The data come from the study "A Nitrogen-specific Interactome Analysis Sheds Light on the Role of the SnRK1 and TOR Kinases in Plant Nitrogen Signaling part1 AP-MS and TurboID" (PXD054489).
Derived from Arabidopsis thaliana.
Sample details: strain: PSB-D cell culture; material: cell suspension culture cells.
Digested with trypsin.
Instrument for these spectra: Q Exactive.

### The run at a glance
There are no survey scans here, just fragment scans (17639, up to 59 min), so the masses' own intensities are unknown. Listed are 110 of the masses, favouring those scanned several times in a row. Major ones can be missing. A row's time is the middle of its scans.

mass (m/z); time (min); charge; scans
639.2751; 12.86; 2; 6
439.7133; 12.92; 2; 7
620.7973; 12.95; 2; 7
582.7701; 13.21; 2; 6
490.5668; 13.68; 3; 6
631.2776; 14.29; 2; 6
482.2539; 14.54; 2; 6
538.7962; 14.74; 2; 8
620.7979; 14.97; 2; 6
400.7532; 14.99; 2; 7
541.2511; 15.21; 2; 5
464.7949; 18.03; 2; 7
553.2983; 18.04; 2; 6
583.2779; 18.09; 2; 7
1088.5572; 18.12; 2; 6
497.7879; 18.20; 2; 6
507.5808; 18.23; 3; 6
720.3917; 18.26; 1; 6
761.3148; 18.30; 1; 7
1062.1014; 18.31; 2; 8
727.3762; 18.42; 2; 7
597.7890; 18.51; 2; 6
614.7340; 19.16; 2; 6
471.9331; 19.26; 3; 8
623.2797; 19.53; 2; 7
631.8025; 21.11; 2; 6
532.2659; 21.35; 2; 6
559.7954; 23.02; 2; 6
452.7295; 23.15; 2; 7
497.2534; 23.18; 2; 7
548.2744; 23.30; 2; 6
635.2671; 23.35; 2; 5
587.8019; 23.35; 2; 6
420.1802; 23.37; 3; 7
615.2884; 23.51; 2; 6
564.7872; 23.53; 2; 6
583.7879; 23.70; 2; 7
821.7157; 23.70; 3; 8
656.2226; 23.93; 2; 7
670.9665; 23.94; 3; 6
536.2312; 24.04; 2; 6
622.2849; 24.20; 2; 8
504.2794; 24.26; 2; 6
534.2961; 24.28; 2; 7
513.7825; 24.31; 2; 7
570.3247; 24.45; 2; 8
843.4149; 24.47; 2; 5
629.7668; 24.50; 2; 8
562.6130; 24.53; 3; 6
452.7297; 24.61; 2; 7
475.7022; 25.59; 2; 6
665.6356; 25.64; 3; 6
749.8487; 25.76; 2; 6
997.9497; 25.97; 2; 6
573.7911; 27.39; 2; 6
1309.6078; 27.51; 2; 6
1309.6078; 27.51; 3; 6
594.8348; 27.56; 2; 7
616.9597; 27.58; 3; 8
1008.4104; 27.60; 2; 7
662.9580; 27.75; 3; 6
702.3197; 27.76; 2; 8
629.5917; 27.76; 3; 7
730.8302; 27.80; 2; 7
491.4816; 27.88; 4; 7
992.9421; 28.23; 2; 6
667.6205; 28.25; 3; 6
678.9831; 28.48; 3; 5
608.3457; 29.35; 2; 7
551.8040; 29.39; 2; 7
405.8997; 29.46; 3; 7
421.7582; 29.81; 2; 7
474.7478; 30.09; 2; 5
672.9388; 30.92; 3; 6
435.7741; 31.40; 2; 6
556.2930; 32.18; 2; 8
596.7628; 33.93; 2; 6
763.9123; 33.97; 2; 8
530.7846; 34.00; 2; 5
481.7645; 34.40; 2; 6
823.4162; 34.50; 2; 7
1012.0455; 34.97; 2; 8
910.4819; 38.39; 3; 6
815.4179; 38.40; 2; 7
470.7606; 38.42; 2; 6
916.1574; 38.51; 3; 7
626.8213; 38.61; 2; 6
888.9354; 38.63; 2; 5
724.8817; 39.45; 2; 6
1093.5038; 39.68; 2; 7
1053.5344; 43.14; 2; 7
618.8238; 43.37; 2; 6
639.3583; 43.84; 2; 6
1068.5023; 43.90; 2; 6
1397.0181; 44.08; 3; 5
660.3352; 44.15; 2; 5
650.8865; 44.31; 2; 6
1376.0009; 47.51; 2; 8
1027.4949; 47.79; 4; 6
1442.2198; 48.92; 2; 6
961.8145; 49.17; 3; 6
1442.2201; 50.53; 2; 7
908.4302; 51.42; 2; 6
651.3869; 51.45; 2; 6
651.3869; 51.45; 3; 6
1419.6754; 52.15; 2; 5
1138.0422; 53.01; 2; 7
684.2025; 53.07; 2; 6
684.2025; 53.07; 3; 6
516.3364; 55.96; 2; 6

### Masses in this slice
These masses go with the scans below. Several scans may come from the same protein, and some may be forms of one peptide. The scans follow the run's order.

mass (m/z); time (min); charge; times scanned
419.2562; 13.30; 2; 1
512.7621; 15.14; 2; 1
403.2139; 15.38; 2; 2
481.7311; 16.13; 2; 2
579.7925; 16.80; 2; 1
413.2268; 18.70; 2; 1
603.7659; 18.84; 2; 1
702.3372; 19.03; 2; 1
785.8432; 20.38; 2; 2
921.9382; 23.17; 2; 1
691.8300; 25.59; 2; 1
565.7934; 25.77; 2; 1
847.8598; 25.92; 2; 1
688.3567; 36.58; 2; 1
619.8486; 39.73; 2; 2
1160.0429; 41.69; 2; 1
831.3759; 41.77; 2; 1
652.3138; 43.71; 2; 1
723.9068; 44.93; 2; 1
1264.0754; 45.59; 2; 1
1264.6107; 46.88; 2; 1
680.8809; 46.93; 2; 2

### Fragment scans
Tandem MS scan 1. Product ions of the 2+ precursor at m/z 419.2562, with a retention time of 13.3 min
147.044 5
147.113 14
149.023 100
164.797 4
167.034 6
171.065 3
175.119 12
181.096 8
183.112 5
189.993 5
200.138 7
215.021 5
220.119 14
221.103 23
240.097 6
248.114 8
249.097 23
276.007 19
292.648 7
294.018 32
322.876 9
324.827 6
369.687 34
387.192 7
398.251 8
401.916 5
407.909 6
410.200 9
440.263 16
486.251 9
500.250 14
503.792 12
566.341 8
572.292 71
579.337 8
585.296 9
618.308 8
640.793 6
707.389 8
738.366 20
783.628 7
Interpreted peaks: no ion series assigned
Interpretation: no peptide assigned

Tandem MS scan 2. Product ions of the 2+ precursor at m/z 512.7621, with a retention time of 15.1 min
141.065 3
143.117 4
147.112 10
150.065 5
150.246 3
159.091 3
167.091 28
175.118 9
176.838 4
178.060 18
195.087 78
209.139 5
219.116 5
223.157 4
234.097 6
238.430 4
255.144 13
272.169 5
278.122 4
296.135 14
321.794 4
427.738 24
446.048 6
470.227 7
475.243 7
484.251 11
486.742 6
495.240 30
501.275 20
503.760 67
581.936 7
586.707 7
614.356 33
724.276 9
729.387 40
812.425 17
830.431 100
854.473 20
Interpreted peaks:
175.118 → y1
272.169 → y2
501.275 → y5
614.356 → y6
729.387 → y7
830.431 → y8
484.251 → y9^2+
195.087 → b2
296.135 → b3
255.144 → y2-17
812.425 → y8-18
475.243 → y9-18^2+
278.122 → b3-18
167.091 → a2
503.760 → precursor-18^2+
Interpretation: GHTDISAAPR (confidence 0.99)

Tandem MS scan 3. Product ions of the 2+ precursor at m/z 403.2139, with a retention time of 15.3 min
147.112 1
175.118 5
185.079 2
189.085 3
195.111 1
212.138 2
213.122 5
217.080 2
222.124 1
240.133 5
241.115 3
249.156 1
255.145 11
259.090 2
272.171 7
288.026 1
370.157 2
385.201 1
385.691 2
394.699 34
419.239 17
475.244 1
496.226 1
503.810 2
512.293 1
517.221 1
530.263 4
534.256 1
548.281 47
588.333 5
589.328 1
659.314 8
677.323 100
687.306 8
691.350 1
Interpreted peaks:
175.118 → y1
272.171 → y2
419.239 → y3
548.281 → y4
534.256 → b5
255.145 → y2-17
240.133 → b3-18
394.699 → precursor-17^2+
Interpretation: LSGEFPR (confidence 0.65)

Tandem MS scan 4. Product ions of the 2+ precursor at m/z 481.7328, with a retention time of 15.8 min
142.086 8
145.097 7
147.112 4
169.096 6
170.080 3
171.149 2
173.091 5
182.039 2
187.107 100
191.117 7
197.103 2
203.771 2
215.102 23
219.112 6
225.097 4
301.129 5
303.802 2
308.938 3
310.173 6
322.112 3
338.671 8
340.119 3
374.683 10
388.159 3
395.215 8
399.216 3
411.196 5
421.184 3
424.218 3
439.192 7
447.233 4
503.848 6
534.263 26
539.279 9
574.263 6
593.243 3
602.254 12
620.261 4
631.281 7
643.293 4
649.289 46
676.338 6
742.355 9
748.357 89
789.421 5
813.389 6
Interpreted peaks:
147.112 → y1
310.173 → y2
447.233 → y3
534.263 → y4
649.289 → y5
748.357 → y6
374.683 → y6^2+
424.218 → y7^2+
215.102 → b2
631.281 → y5-18
187.107 → a2
197.103 → int. SH-28
225.097 → int. SH
301.129 → int. HY
388.159 → int. SHY
439.192 → int. VDSH
Interpretation: DVVDSHYK (confidence 0.99)

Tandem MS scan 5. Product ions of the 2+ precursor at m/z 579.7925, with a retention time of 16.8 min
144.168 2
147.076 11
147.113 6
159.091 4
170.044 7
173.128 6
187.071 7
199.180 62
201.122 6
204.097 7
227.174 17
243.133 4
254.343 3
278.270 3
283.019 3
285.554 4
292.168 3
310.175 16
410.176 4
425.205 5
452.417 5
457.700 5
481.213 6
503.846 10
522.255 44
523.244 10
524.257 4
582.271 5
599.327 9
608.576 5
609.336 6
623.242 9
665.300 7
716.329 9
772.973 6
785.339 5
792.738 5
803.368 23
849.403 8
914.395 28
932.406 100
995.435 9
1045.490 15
Interpreted peaks:
147.113 → y1
310.175 → y2
425.205 → y3
522.255 → y4
716.329 → y6
803.368 → y7
932.406 → y8
1045.490 → y9
523.244 → y9^2+
227.174 → b2
849.403 → b8
914.395 → y8-18
457.700 → y8-18^2+
199.180 → a2
243.133 → int. IE
Interpretation: IIESGHPDYK (confidence 0.99)

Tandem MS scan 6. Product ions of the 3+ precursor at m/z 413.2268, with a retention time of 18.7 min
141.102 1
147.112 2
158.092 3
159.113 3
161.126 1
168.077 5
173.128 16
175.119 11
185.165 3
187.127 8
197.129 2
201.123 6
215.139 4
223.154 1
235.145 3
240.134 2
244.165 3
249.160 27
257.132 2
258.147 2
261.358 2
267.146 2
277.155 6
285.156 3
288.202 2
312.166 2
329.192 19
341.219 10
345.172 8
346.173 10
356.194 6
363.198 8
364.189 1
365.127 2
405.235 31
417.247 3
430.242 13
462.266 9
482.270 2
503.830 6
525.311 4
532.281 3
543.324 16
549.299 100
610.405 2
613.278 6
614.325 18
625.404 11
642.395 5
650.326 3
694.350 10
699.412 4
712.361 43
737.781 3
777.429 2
Interpreted peaks: no ion series assigned
Interpretation: not identified
A peptide near this m/z would explain some peaks: IYSVSTR, 2+, precursor 413.23. Ions: y1 175.119, b2 277.155, y3 363.198, b3 364.189, y4 462.266, y5 549.299, y6 712.361

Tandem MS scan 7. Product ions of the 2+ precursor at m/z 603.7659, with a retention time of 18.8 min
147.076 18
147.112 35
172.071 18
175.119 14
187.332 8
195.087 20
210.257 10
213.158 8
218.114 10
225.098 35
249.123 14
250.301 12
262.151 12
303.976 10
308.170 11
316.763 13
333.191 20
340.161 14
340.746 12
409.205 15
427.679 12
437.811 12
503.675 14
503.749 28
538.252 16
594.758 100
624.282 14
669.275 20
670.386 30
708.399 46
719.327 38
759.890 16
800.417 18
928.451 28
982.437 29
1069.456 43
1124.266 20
Interpreted peaks:
147.112 → y1
409.205 → y3
538.252 → y4
982.437 → y8
1069.456 → y9
225.098 → b2
669.275 → b6
594.758 → precursor-18^2+
Interpretation: HSETVDEFDK (confidence 0.98)

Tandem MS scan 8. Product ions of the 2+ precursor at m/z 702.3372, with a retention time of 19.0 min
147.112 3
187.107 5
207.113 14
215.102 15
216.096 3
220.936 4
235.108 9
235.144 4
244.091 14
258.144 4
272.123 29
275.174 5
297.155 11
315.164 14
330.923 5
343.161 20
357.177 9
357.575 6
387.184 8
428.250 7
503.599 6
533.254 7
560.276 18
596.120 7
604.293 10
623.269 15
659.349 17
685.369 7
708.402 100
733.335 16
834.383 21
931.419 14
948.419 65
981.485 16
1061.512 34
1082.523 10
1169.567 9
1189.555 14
Interpreted peaks:
147.112 → y1
533.254 → y4
604.293 → y5
733.335 → y6
834.383 → y7
948.419 → y8
1061.512 → y9
1189.555 → y11
215.102 → b2
272.123 → b3
343.161 → b4
258.144 → y2-18
387.184 → y3-17
187.107 → a2
315.164 → a4
216.096 → int. NT
244.091 → int. DGA
357.177 → int. DGAI
Interpretation: VDGAINTEAEQEK (confidence 0.99)

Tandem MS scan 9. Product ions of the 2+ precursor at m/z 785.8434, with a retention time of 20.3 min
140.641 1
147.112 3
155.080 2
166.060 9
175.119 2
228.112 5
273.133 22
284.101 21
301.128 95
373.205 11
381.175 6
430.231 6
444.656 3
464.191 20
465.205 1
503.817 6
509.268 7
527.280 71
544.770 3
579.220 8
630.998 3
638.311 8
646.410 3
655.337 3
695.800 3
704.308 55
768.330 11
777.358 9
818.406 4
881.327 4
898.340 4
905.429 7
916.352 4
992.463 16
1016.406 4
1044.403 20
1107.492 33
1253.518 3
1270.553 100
Interpreted peaks:
147.112 → y1
373.205 → y3
430.231 → y4
527.280 → y5
655.337 → y6
818.406 → y7
905.429 → y8
992.463 → y9
1107.492 → y10
1270.553 → y11
704.308 → y12^2+
301.128 → b2
464.191 → b3
579.220 → b4
916.352 → b7
1044.403 → b8
509.268 → y5-18
638.311 → y6-17
1253.518 → y11-17
695.800 → y12-17^2+
898.340 → b7-18
273.133 → a2
1016.406 → a8
155.080 → int. PG
381.175 → int. PGPE
Interpretation: YHYDSSYQPGPEK (confidence 0.99)

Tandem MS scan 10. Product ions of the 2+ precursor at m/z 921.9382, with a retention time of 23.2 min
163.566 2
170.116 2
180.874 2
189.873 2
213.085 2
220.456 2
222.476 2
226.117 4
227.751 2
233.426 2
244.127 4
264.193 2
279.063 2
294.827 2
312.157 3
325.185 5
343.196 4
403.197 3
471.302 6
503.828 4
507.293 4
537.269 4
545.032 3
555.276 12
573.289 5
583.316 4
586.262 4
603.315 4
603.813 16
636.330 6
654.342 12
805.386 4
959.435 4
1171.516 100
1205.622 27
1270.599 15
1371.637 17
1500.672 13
Interpreted peaks:
471.302 → y4
959.435 → y8
1171.516 → y10
586.262 → y10^2+
1270.599 → y11
1371.637 → y12
1500.672 → y13
244.127 → b3
343.196 → b4
573.289 → b6
226.117 → b3-18
325.185 → b4-18
555.276 → b6-18
654.342 → b7-18
213.085 → int. PD
312.157 → int. VPD
Interpretation: AATVETVPDDEEDARPK (confidence 0.90)

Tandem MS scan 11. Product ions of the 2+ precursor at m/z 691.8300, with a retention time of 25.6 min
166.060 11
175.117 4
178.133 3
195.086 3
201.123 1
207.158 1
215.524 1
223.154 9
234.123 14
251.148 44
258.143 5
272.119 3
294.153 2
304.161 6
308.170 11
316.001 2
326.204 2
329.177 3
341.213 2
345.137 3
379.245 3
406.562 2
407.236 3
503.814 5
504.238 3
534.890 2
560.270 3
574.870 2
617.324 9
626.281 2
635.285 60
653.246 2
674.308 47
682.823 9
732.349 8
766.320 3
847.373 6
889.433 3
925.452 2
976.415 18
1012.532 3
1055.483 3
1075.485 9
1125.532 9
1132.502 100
Interpreted peaks:
175.117 → y1
304.161 → y2
504.238 → y4
617.324 → y5
732.349 → y6
847.373 → y7
976.415 → y8
1075.485 → y9
1132.502 → y10
635.285 → y11^2+
251.148 → b2
308.170 → b3
407.236 → b4
626.281 → y11-18^2+
223.154 → a2
379.245 → a4
682.823 → precursor-18^2+
195.086 → int. HG
294.153 → int. HGV
Interpretation: LHGVEDDIAEER (confidence 0.99)

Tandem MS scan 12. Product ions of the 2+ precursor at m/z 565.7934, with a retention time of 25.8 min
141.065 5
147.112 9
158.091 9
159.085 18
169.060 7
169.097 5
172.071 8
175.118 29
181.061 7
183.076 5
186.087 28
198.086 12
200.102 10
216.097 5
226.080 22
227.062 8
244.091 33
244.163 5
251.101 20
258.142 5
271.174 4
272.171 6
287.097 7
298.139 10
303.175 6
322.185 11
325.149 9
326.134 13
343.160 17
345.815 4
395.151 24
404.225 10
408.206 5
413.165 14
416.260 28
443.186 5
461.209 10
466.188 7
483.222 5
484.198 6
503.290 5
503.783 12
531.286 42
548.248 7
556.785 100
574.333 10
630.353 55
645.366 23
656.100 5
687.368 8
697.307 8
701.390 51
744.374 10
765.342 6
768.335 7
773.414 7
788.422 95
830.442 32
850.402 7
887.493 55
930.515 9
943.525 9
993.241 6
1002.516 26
Interpreted peaks:
175.118 → y1
303.175 → y2
416.260 → y3
531.286 → y4
630.353 → y5
701.390 → y6
788.422 → y7
887.493 → y8
1002.516 → y9
244.091 → b2
343.160 → b3
158.091 → y1-17
226.080 → b2-18
227.062 → b2-17
325.149 → b3-18
326.134 → b3-17
413.165 → b4-17
483.222 → b5-18
484.198 → b5-17
697.307 → b7-18
216.097 → a2
556.785 → precursor-18^2+
258.142 → int. VSA
Interpretation: QDVSAVDLQR (confidence 0.99)
Likely interfering peptide: ANLGQAAVSAAR, 2+, precursor 564.81. Ions: b2 186.087, y4 404.225, y5 503.290, y7 645.366, y9 830.442, y10 943.525

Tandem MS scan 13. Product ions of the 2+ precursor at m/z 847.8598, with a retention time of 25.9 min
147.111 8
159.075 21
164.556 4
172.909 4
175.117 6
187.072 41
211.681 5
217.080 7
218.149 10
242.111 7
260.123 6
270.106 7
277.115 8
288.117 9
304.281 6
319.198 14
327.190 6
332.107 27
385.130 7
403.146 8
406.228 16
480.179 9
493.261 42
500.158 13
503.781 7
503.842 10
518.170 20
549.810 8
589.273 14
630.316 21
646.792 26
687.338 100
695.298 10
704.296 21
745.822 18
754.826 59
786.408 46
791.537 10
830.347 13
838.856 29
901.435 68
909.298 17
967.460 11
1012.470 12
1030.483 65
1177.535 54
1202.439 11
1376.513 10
Interpreted peaks:
147.111 → y1
218.149 → y2
319.198 → y3
406.228 → y4
493.261 → y5
630.316 → y6
687.338 → y7
786.408 → y8
901.435 → y9
1030.483 → y10
1177.535 → y11
589.273 → y11^2+
646.792 → y12^2+
704.296 → y13^2+
754.826 → y14^2+
187.072 → b2
288.117 → b3
403.146 → b4
518.170 → b5
909.298 → b8
1202.439 → b11
1376.513 → b13
1012.470 → y10-18
695.298 → y13-18^2+
745.822 → y14-18^2+
270.106 → b3-18
385.130 → b4-18
500.158 → b5-18
159.075 → a2
260.123 → a3
838.856 → precursor-18^2+
217.080 → int. TD
277.115 → int. FE
332.107 → int. TDD
Interpretation: DATDDFEDVGHSSTAK (confidence 0.99)

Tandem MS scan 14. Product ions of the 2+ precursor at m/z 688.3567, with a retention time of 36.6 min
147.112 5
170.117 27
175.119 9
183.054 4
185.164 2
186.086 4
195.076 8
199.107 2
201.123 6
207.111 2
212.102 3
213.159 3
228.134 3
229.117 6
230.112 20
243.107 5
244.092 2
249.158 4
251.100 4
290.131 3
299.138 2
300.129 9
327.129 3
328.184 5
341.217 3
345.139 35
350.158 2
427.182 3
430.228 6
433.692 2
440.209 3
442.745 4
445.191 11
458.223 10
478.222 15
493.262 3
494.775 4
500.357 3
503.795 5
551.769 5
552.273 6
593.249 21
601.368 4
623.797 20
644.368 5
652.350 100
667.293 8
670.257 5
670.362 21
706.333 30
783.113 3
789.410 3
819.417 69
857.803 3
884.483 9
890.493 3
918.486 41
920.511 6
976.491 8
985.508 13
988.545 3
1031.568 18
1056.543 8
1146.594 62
Interpreted peaks:
175.119 → y1
478.222 → y4
593.249 → y5
706.333 → y6
819.417 → y7
918.486 → y8
1031.568 → y9
1146.594 → y10
230.112 → b2
345.139 → b3
458.223 → b4
985.508 → b9
212.102 → b2-18
327.129 → b3-18
440.209 → b4-18
430.228 → a4
185.164 → int. LV-28
201.123 → int. DL-28
213.159 → int. LV
229.117 → int. DL
244.092 → int. QD
328.184 → int. DLV
Interpretation: TQDLVLLDSSER (confidence 0.99)

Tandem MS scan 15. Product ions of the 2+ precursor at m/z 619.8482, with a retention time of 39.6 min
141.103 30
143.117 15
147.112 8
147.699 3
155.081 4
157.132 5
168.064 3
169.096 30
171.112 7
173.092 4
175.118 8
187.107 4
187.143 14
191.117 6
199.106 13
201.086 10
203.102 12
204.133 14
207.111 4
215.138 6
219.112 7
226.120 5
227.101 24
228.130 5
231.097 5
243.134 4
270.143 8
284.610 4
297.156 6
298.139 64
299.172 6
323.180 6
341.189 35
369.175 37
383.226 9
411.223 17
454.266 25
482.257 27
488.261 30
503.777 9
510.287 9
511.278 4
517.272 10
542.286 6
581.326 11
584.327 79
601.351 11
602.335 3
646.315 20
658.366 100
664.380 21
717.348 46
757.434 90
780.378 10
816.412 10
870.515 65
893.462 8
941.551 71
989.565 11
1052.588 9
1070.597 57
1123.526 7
Interpreted peaks:
147.112 → y1
204.133 → y2
341.189 → y3
488.261 → y4
658.366 → y6
757.434 → y7
870.515 → y8
941.551 → y9
1070.597 → y10
584.327 → y11^2+
169.096 → b2
298.139 → b3
369.175 → b4
482.257 → b5
581.326 → b6
187.107 → y2-17
323.180 → y3-18
1052.588 → y10-18
141.103 → a2
270.143 → a3
454.266 → a5
143.117 → int. GL-28
171.112 → int. GL
173.092 → int. EA-28
199.106 → int. PE-28
201.086 → int. EA
227.101 → int. PE
411.223 → int. PEAL
510.287 → int. PEALV
Interpretation: APEALVGLFHGK (confidence 0.99)

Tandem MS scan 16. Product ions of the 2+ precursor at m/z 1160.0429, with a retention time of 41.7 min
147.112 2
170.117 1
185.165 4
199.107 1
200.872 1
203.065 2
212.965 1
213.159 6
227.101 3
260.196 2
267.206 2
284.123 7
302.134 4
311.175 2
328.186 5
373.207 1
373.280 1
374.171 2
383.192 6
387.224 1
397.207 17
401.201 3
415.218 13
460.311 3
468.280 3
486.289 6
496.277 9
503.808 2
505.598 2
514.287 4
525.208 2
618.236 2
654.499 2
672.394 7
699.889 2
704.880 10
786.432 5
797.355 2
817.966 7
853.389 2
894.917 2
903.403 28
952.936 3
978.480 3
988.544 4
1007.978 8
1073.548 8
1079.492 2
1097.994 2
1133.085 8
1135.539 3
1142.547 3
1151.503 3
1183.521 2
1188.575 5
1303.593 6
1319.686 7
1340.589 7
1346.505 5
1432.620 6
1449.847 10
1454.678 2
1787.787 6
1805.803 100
Interpreted peaks:
147.112 → y1
260.196 → y2
373.280 → y3
460.311 → y4
672.394 → y6
786.432 → y7
1073.548 → y10
1188.575 → y11
1805.803 → y16
903.403 → y16^2+
952.936 → y17^2+
213.159 → b2
328.186 → b3
415.218 → b4
514.287 → b5
1787.787 → y16-18
397.207 → b4-18
496.277 → b5-18
185.165 → a2
387.224 → a4
486.289 → a5
199.107 → int. PE-28
203.065 → int. DS
227.101 → int. PE
284.123 → int. VDS-18
302.134 → int. VDS
374.171 → int. PEF
401.201 → int. VDSV
618.236 → int. PEFED
Interpretation: IVDSVPEFEDDGTENPDSILK (confidence 0.99)

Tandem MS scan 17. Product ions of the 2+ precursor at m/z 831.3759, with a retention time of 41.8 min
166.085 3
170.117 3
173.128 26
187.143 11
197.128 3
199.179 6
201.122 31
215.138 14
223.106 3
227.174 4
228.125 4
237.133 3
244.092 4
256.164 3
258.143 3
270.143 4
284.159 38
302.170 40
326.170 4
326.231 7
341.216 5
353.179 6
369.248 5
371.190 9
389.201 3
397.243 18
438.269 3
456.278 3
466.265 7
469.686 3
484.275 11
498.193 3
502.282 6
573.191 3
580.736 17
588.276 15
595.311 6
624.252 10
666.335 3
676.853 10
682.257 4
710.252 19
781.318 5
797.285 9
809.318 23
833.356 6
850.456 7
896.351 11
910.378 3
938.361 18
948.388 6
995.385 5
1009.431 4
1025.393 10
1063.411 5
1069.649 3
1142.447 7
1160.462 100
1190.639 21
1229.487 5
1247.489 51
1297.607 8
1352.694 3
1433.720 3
Interpreted peaks:
166.085 → y1
223.106 → y2
588.276 → y5
833.356 → y7
948.388 → y8
1063.411 → y9
1160.462 → y10
580.736 → y10^2+
1247.489 → y11
624.252 → y11^2+
201.122 → b2
302.170 → b3
502.282 → b5
1142.447 → y10-18
1229.487 → y11-18
284.159 → b3-18
397.243 → b4-18
484.275 → b5-18
173.128 → a2
187.143 → int. LT-28
197.128 → int. LT-18
215.138 → int. LT
237.133 → int. HV
573.191 → int. PDDNM
710.252 → int. PDDNMH
Interpretation: SLTLSPDDNMHVEGF (confidence 0.99)

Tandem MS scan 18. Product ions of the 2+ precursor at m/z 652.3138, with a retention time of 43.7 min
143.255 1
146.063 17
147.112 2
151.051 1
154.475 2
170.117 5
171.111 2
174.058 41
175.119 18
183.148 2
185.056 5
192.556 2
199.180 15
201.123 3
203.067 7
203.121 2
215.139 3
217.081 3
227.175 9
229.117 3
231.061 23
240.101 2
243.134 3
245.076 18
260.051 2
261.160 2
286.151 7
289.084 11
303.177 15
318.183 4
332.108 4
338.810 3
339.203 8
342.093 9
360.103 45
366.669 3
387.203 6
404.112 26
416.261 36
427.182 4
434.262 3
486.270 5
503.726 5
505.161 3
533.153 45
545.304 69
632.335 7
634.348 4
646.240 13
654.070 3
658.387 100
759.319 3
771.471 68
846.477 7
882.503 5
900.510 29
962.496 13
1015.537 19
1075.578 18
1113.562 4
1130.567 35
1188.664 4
Interpreted peaks:
175.119 → y1
303.177 → y2
416.261 → y3
545.304 → y4
658.387 → y5
771.471 → y6
900.510 → y7
1015.537 → y8
1130.567 → y9
174.058 → b1
289.084 → b2
404.112 → b3
533.153 → b4
646.240 → b5
759.319 → b6
286.151 → y2-17
882.503 → y7-18
146.063 → a1
505.161 → a4
199.180 → int. LL-28
203.067 → int. DD-28
215.139 → int. EL-28
217.081 → int. DE-28
227.175 → int. LL
231.061 → int. DD
243.134 → int. EL
245.076 → int. DE
342.093 → int. DDE-18
360.103 → int. DDE
Interpretation: [+42.0106]-MDDELLELQR (confidence 0.99)

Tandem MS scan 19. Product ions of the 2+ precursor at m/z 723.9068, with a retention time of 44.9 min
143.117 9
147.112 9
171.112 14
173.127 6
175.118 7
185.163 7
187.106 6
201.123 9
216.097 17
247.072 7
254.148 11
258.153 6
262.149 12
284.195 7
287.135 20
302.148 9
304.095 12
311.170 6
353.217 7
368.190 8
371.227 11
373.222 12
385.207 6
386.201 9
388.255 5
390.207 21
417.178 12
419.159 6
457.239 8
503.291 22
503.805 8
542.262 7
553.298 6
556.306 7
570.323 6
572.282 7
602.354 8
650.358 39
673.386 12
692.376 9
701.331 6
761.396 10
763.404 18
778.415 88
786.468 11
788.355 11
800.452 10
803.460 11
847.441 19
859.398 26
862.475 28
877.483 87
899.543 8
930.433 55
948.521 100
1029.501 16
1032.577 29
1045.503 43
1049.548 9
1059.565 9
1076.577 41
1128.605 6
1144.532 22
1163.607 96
Interpreted peaks:
175.118 → y1
262.149 → y2
390.207 → y3
503.291 → y4
650.358 → y5
778.415 → y6
877.483 → y7
948.521 → y8
1076.577 → y9
1163.607 → y10
171.112 → b2
284.195 → b3
371.227 → b4
570.323 → b6
761.396 → y6-17
353.217 → b4-18
553.298 → b6-17
143.117 → a2
173.127 → int. IS-28
201.123 → int. IS
216.097 → int. SQ
287.135 → int. SQA
386.201 → int. GISQ
Interpretation: LGISQAVQFLQSR (confidence 0.99)
Likely interfering peptide: IGMDVAASEFFMK, 2+, precursor 723.34. Ions: y1 147.112, b4 417.178, y5 701.331, y6 788.355, y7 859.398, y8 930.433, y9 1029.501, y10 1144.532

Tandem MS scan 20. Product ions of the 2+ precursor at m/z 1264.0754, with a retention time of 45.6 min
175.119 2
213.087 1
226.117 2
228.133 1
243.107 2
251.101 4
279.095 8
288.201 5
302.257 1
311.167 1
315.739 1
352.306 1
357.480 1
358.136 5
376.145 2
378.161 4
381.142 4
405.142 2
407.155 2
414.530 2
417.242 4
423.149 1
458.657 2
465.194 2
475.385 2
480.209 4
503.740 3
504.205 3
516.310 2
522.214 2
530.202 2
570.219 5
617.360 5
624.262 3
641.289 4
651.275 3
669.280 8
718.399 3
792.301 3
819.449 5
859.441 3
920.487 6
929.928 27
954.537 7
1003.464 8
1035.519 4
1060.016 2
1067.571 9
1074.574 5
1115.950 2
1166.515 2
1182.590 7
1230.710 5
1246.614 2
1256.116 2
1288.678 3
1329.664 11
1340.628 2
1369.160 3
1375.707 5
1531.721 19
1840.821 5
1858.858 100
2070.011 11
Interpreted peaks:
175.119 → y1
288.201 → y2
417.242 → y3
516.310 → y4
617.360 → y5
718.399 → y6
819.449 → y7
920.487 → y8
1067.571 → y9
1182.590 → y10
1329.664 → y11
1531.721 → y13
1858.858 → y16
929.928 → y16^2+
1003.464 → y17^2+
279.095 → b2
378.161 → b3
465.194 → b4
522.214 → b5
669.280 → b6
1840.821 → y16-18
504.205 → b5-18
651.275 → b6-18
251.101 → a2
641.289 → a6
530.202 → int. PTESD
Interpretation: DYVSGFPTESDFDFTTTTVELR (confidence 0.99)

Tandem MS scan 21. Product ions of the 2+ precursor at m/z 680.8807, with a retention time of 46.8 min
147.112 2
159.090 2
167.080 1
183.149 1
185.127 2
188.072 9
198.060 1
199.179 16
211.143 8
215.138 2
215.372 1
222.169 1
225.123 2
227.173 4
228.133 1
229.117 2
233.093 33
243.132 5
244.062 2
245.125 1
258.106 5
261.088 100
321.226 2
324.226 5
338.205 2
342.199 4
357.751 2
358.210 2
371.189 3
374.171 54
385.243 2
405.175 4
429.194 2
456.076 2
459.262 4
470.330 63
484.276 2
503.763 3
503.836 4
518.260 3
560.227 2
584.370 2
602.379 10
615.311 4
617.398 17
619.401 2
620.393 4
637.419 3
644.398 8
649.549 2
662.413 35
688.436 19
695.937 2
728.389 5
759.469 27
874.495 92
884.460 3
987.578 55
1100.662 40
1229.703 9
Interpreted peaks:
147.112 → y1
470.330 → y4
617.398 → y5
688.436 → y6
759.469 → y7
874.495 → y8
987.578 → y9
1100.662 → y10
1229.703 → y11
261.088 → b2
374.171 → b3
233.093 → a2
183.149 → int. PL-28
199.179 → int. LI-28
211.143 → int. PL
215.138 → int. EL-28
225.123 → int. EL-18
227.173 → int. LI
229.117 → int. ID
243.132 → int. EL
245.125 → int. FP
258.106 → int. DAA
324.226 → int. PLL
342.199 → int. LID
358.210 → int. FPL
371.189 → int. IDAA
405.175 → int. DAAF
Interpretation: MELIDAAFPLLK (confidence 0.99)

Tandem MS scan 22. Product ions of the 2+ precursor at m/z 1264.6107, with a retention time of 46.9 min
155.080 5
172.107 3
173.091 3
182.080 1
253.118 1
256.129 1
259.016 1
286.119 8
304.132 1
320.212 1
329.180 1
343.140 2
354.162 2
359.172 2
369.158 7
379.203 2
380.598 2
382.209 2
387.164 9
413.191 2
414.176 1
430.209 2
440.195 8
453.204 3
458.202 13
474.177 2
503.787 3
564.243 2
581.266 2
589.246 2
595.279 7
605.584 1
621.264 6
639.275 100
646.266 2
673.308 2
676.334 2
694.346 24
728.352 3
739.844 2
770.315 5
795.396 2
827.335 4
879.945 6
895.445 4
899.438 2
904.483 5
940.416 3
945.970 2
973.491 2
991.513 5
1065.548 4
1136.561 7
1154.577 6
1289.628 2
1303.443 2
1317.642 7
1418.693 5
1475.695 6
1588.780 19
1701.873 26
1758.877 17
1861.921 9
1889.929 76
Interpreted peaks:
182.080 → y1
253.118 → y2
354.162 → y3
639.275 → y6
770.315 → y7
827.335 → y8
940.416 → y9
379.203 → b3
595.279 → b5
694.346 → b6
904.483 → b8
991.513 → b9
1154.577 → b10
1317.642 → b11
1418.693 → b12
1475.695 → b13
1588.780 → b14
1701.873 → b15
1758.877 → b16
879.945 → b16^2+
1889.929 → b17
621.264 → y6-18
676.334 → b6-18
973.491 → b9-18
1136.561 → b10-18
155.080 → int. PG
173.091 → int. TA
286.119 → int. GMP
304.132 → int. MTA
343.140 → int. GMPG
387.164 → int. PGMT
453.204 → int. HTDV
458.202 → int. PGMTA
Interpretation: IQHTDVPLSYYTGLLGMPGMTAY (confidence 0.99)

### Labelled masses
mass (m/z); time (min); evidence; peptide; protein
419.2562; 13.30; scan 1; no label; -
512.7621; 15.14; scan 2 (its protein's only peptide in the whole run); GHTDISAAPR; At2g02160 (rests on one peptide)
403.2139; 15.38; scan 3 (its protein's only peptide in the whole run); LSGEFPR (uncertain); RLP46, if the peptide is right (rests on one peptide)
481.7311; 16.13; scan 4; DVVDSHYK; GLN1-1
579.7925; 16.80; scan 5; IIESGHPDYK; AER
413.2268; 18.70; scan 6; no label; -
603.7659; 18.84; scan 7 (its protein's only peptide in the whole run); HSETVDEFDK; At3g26560 (rests on one peptide)
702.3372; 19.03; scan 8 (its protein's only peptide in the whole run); VDGAINTEAEQEK; TWN2 (rests on one peptide)
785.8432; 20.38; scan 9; YHYDSSYQPGPEK; LIP5
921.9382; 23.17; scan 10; AATVETVPDDEEDARPK; At3g46220
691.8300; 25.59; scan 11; LHGVEDDIAEER; SCD2
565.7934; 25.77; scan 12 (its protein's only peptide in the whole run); QDVSAVDLQR; ECT1 (rests on one peptide)
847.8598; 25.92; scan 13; DATDDFEDVGHSSTAK; CYTB5-D
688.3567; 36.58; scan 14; TQDLVLLDSSER; At3g46220
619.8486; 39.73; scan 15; APEALVGLFHGK; AER (or a close relative)
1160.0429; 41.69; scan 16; IVDSVPEFEDDGTENPDSILK; At3g46220
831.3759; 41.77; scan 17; SLTLSPDDNMHVEGF; LIP5
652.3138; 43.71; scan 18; [+42.0106]-MDDELLELQR; At3g46220
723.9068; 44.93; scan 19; LGISQAVQFLQSR; At3g46220
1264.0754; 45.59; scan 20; DYVSGFPTESDFDFTTTTVELR; AER
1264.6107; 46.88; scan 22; IQHTDVPLSYYTGLLGMPGMTAY; AER (or a close relative)
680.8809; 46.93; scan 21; MELIDAAFPLLK; MDH1

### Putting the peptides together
- Scans 5, 15, 20 and 22: 4 peptides of NADPH-dependent oxidoreductase 2-alkenal reductase (AER, Q39172). These scans cover residues 12-33, 86-95, 122-144 and 322-333 of its 345 residues. 2 of the peptides could also come from a close relative.
- Scans 9 and 17: 2 peptides of Protein HOMOLOG OF MAMMALIAN LYST-INTERACTING PROTEIN 5 (LIP5, Q9SZ15). These scans cover residues 69-83 and 366-378 of its 421 residues.
- Scans 10, 14, 16, 18 and 19: 5 peptides of E3 UFM1-protein ligase 1 homolog (At3g46220, Q9LX73). These scans cover residues 1-10, 279-291, 430-446, 493-513 and 617-628 of its 804 residues.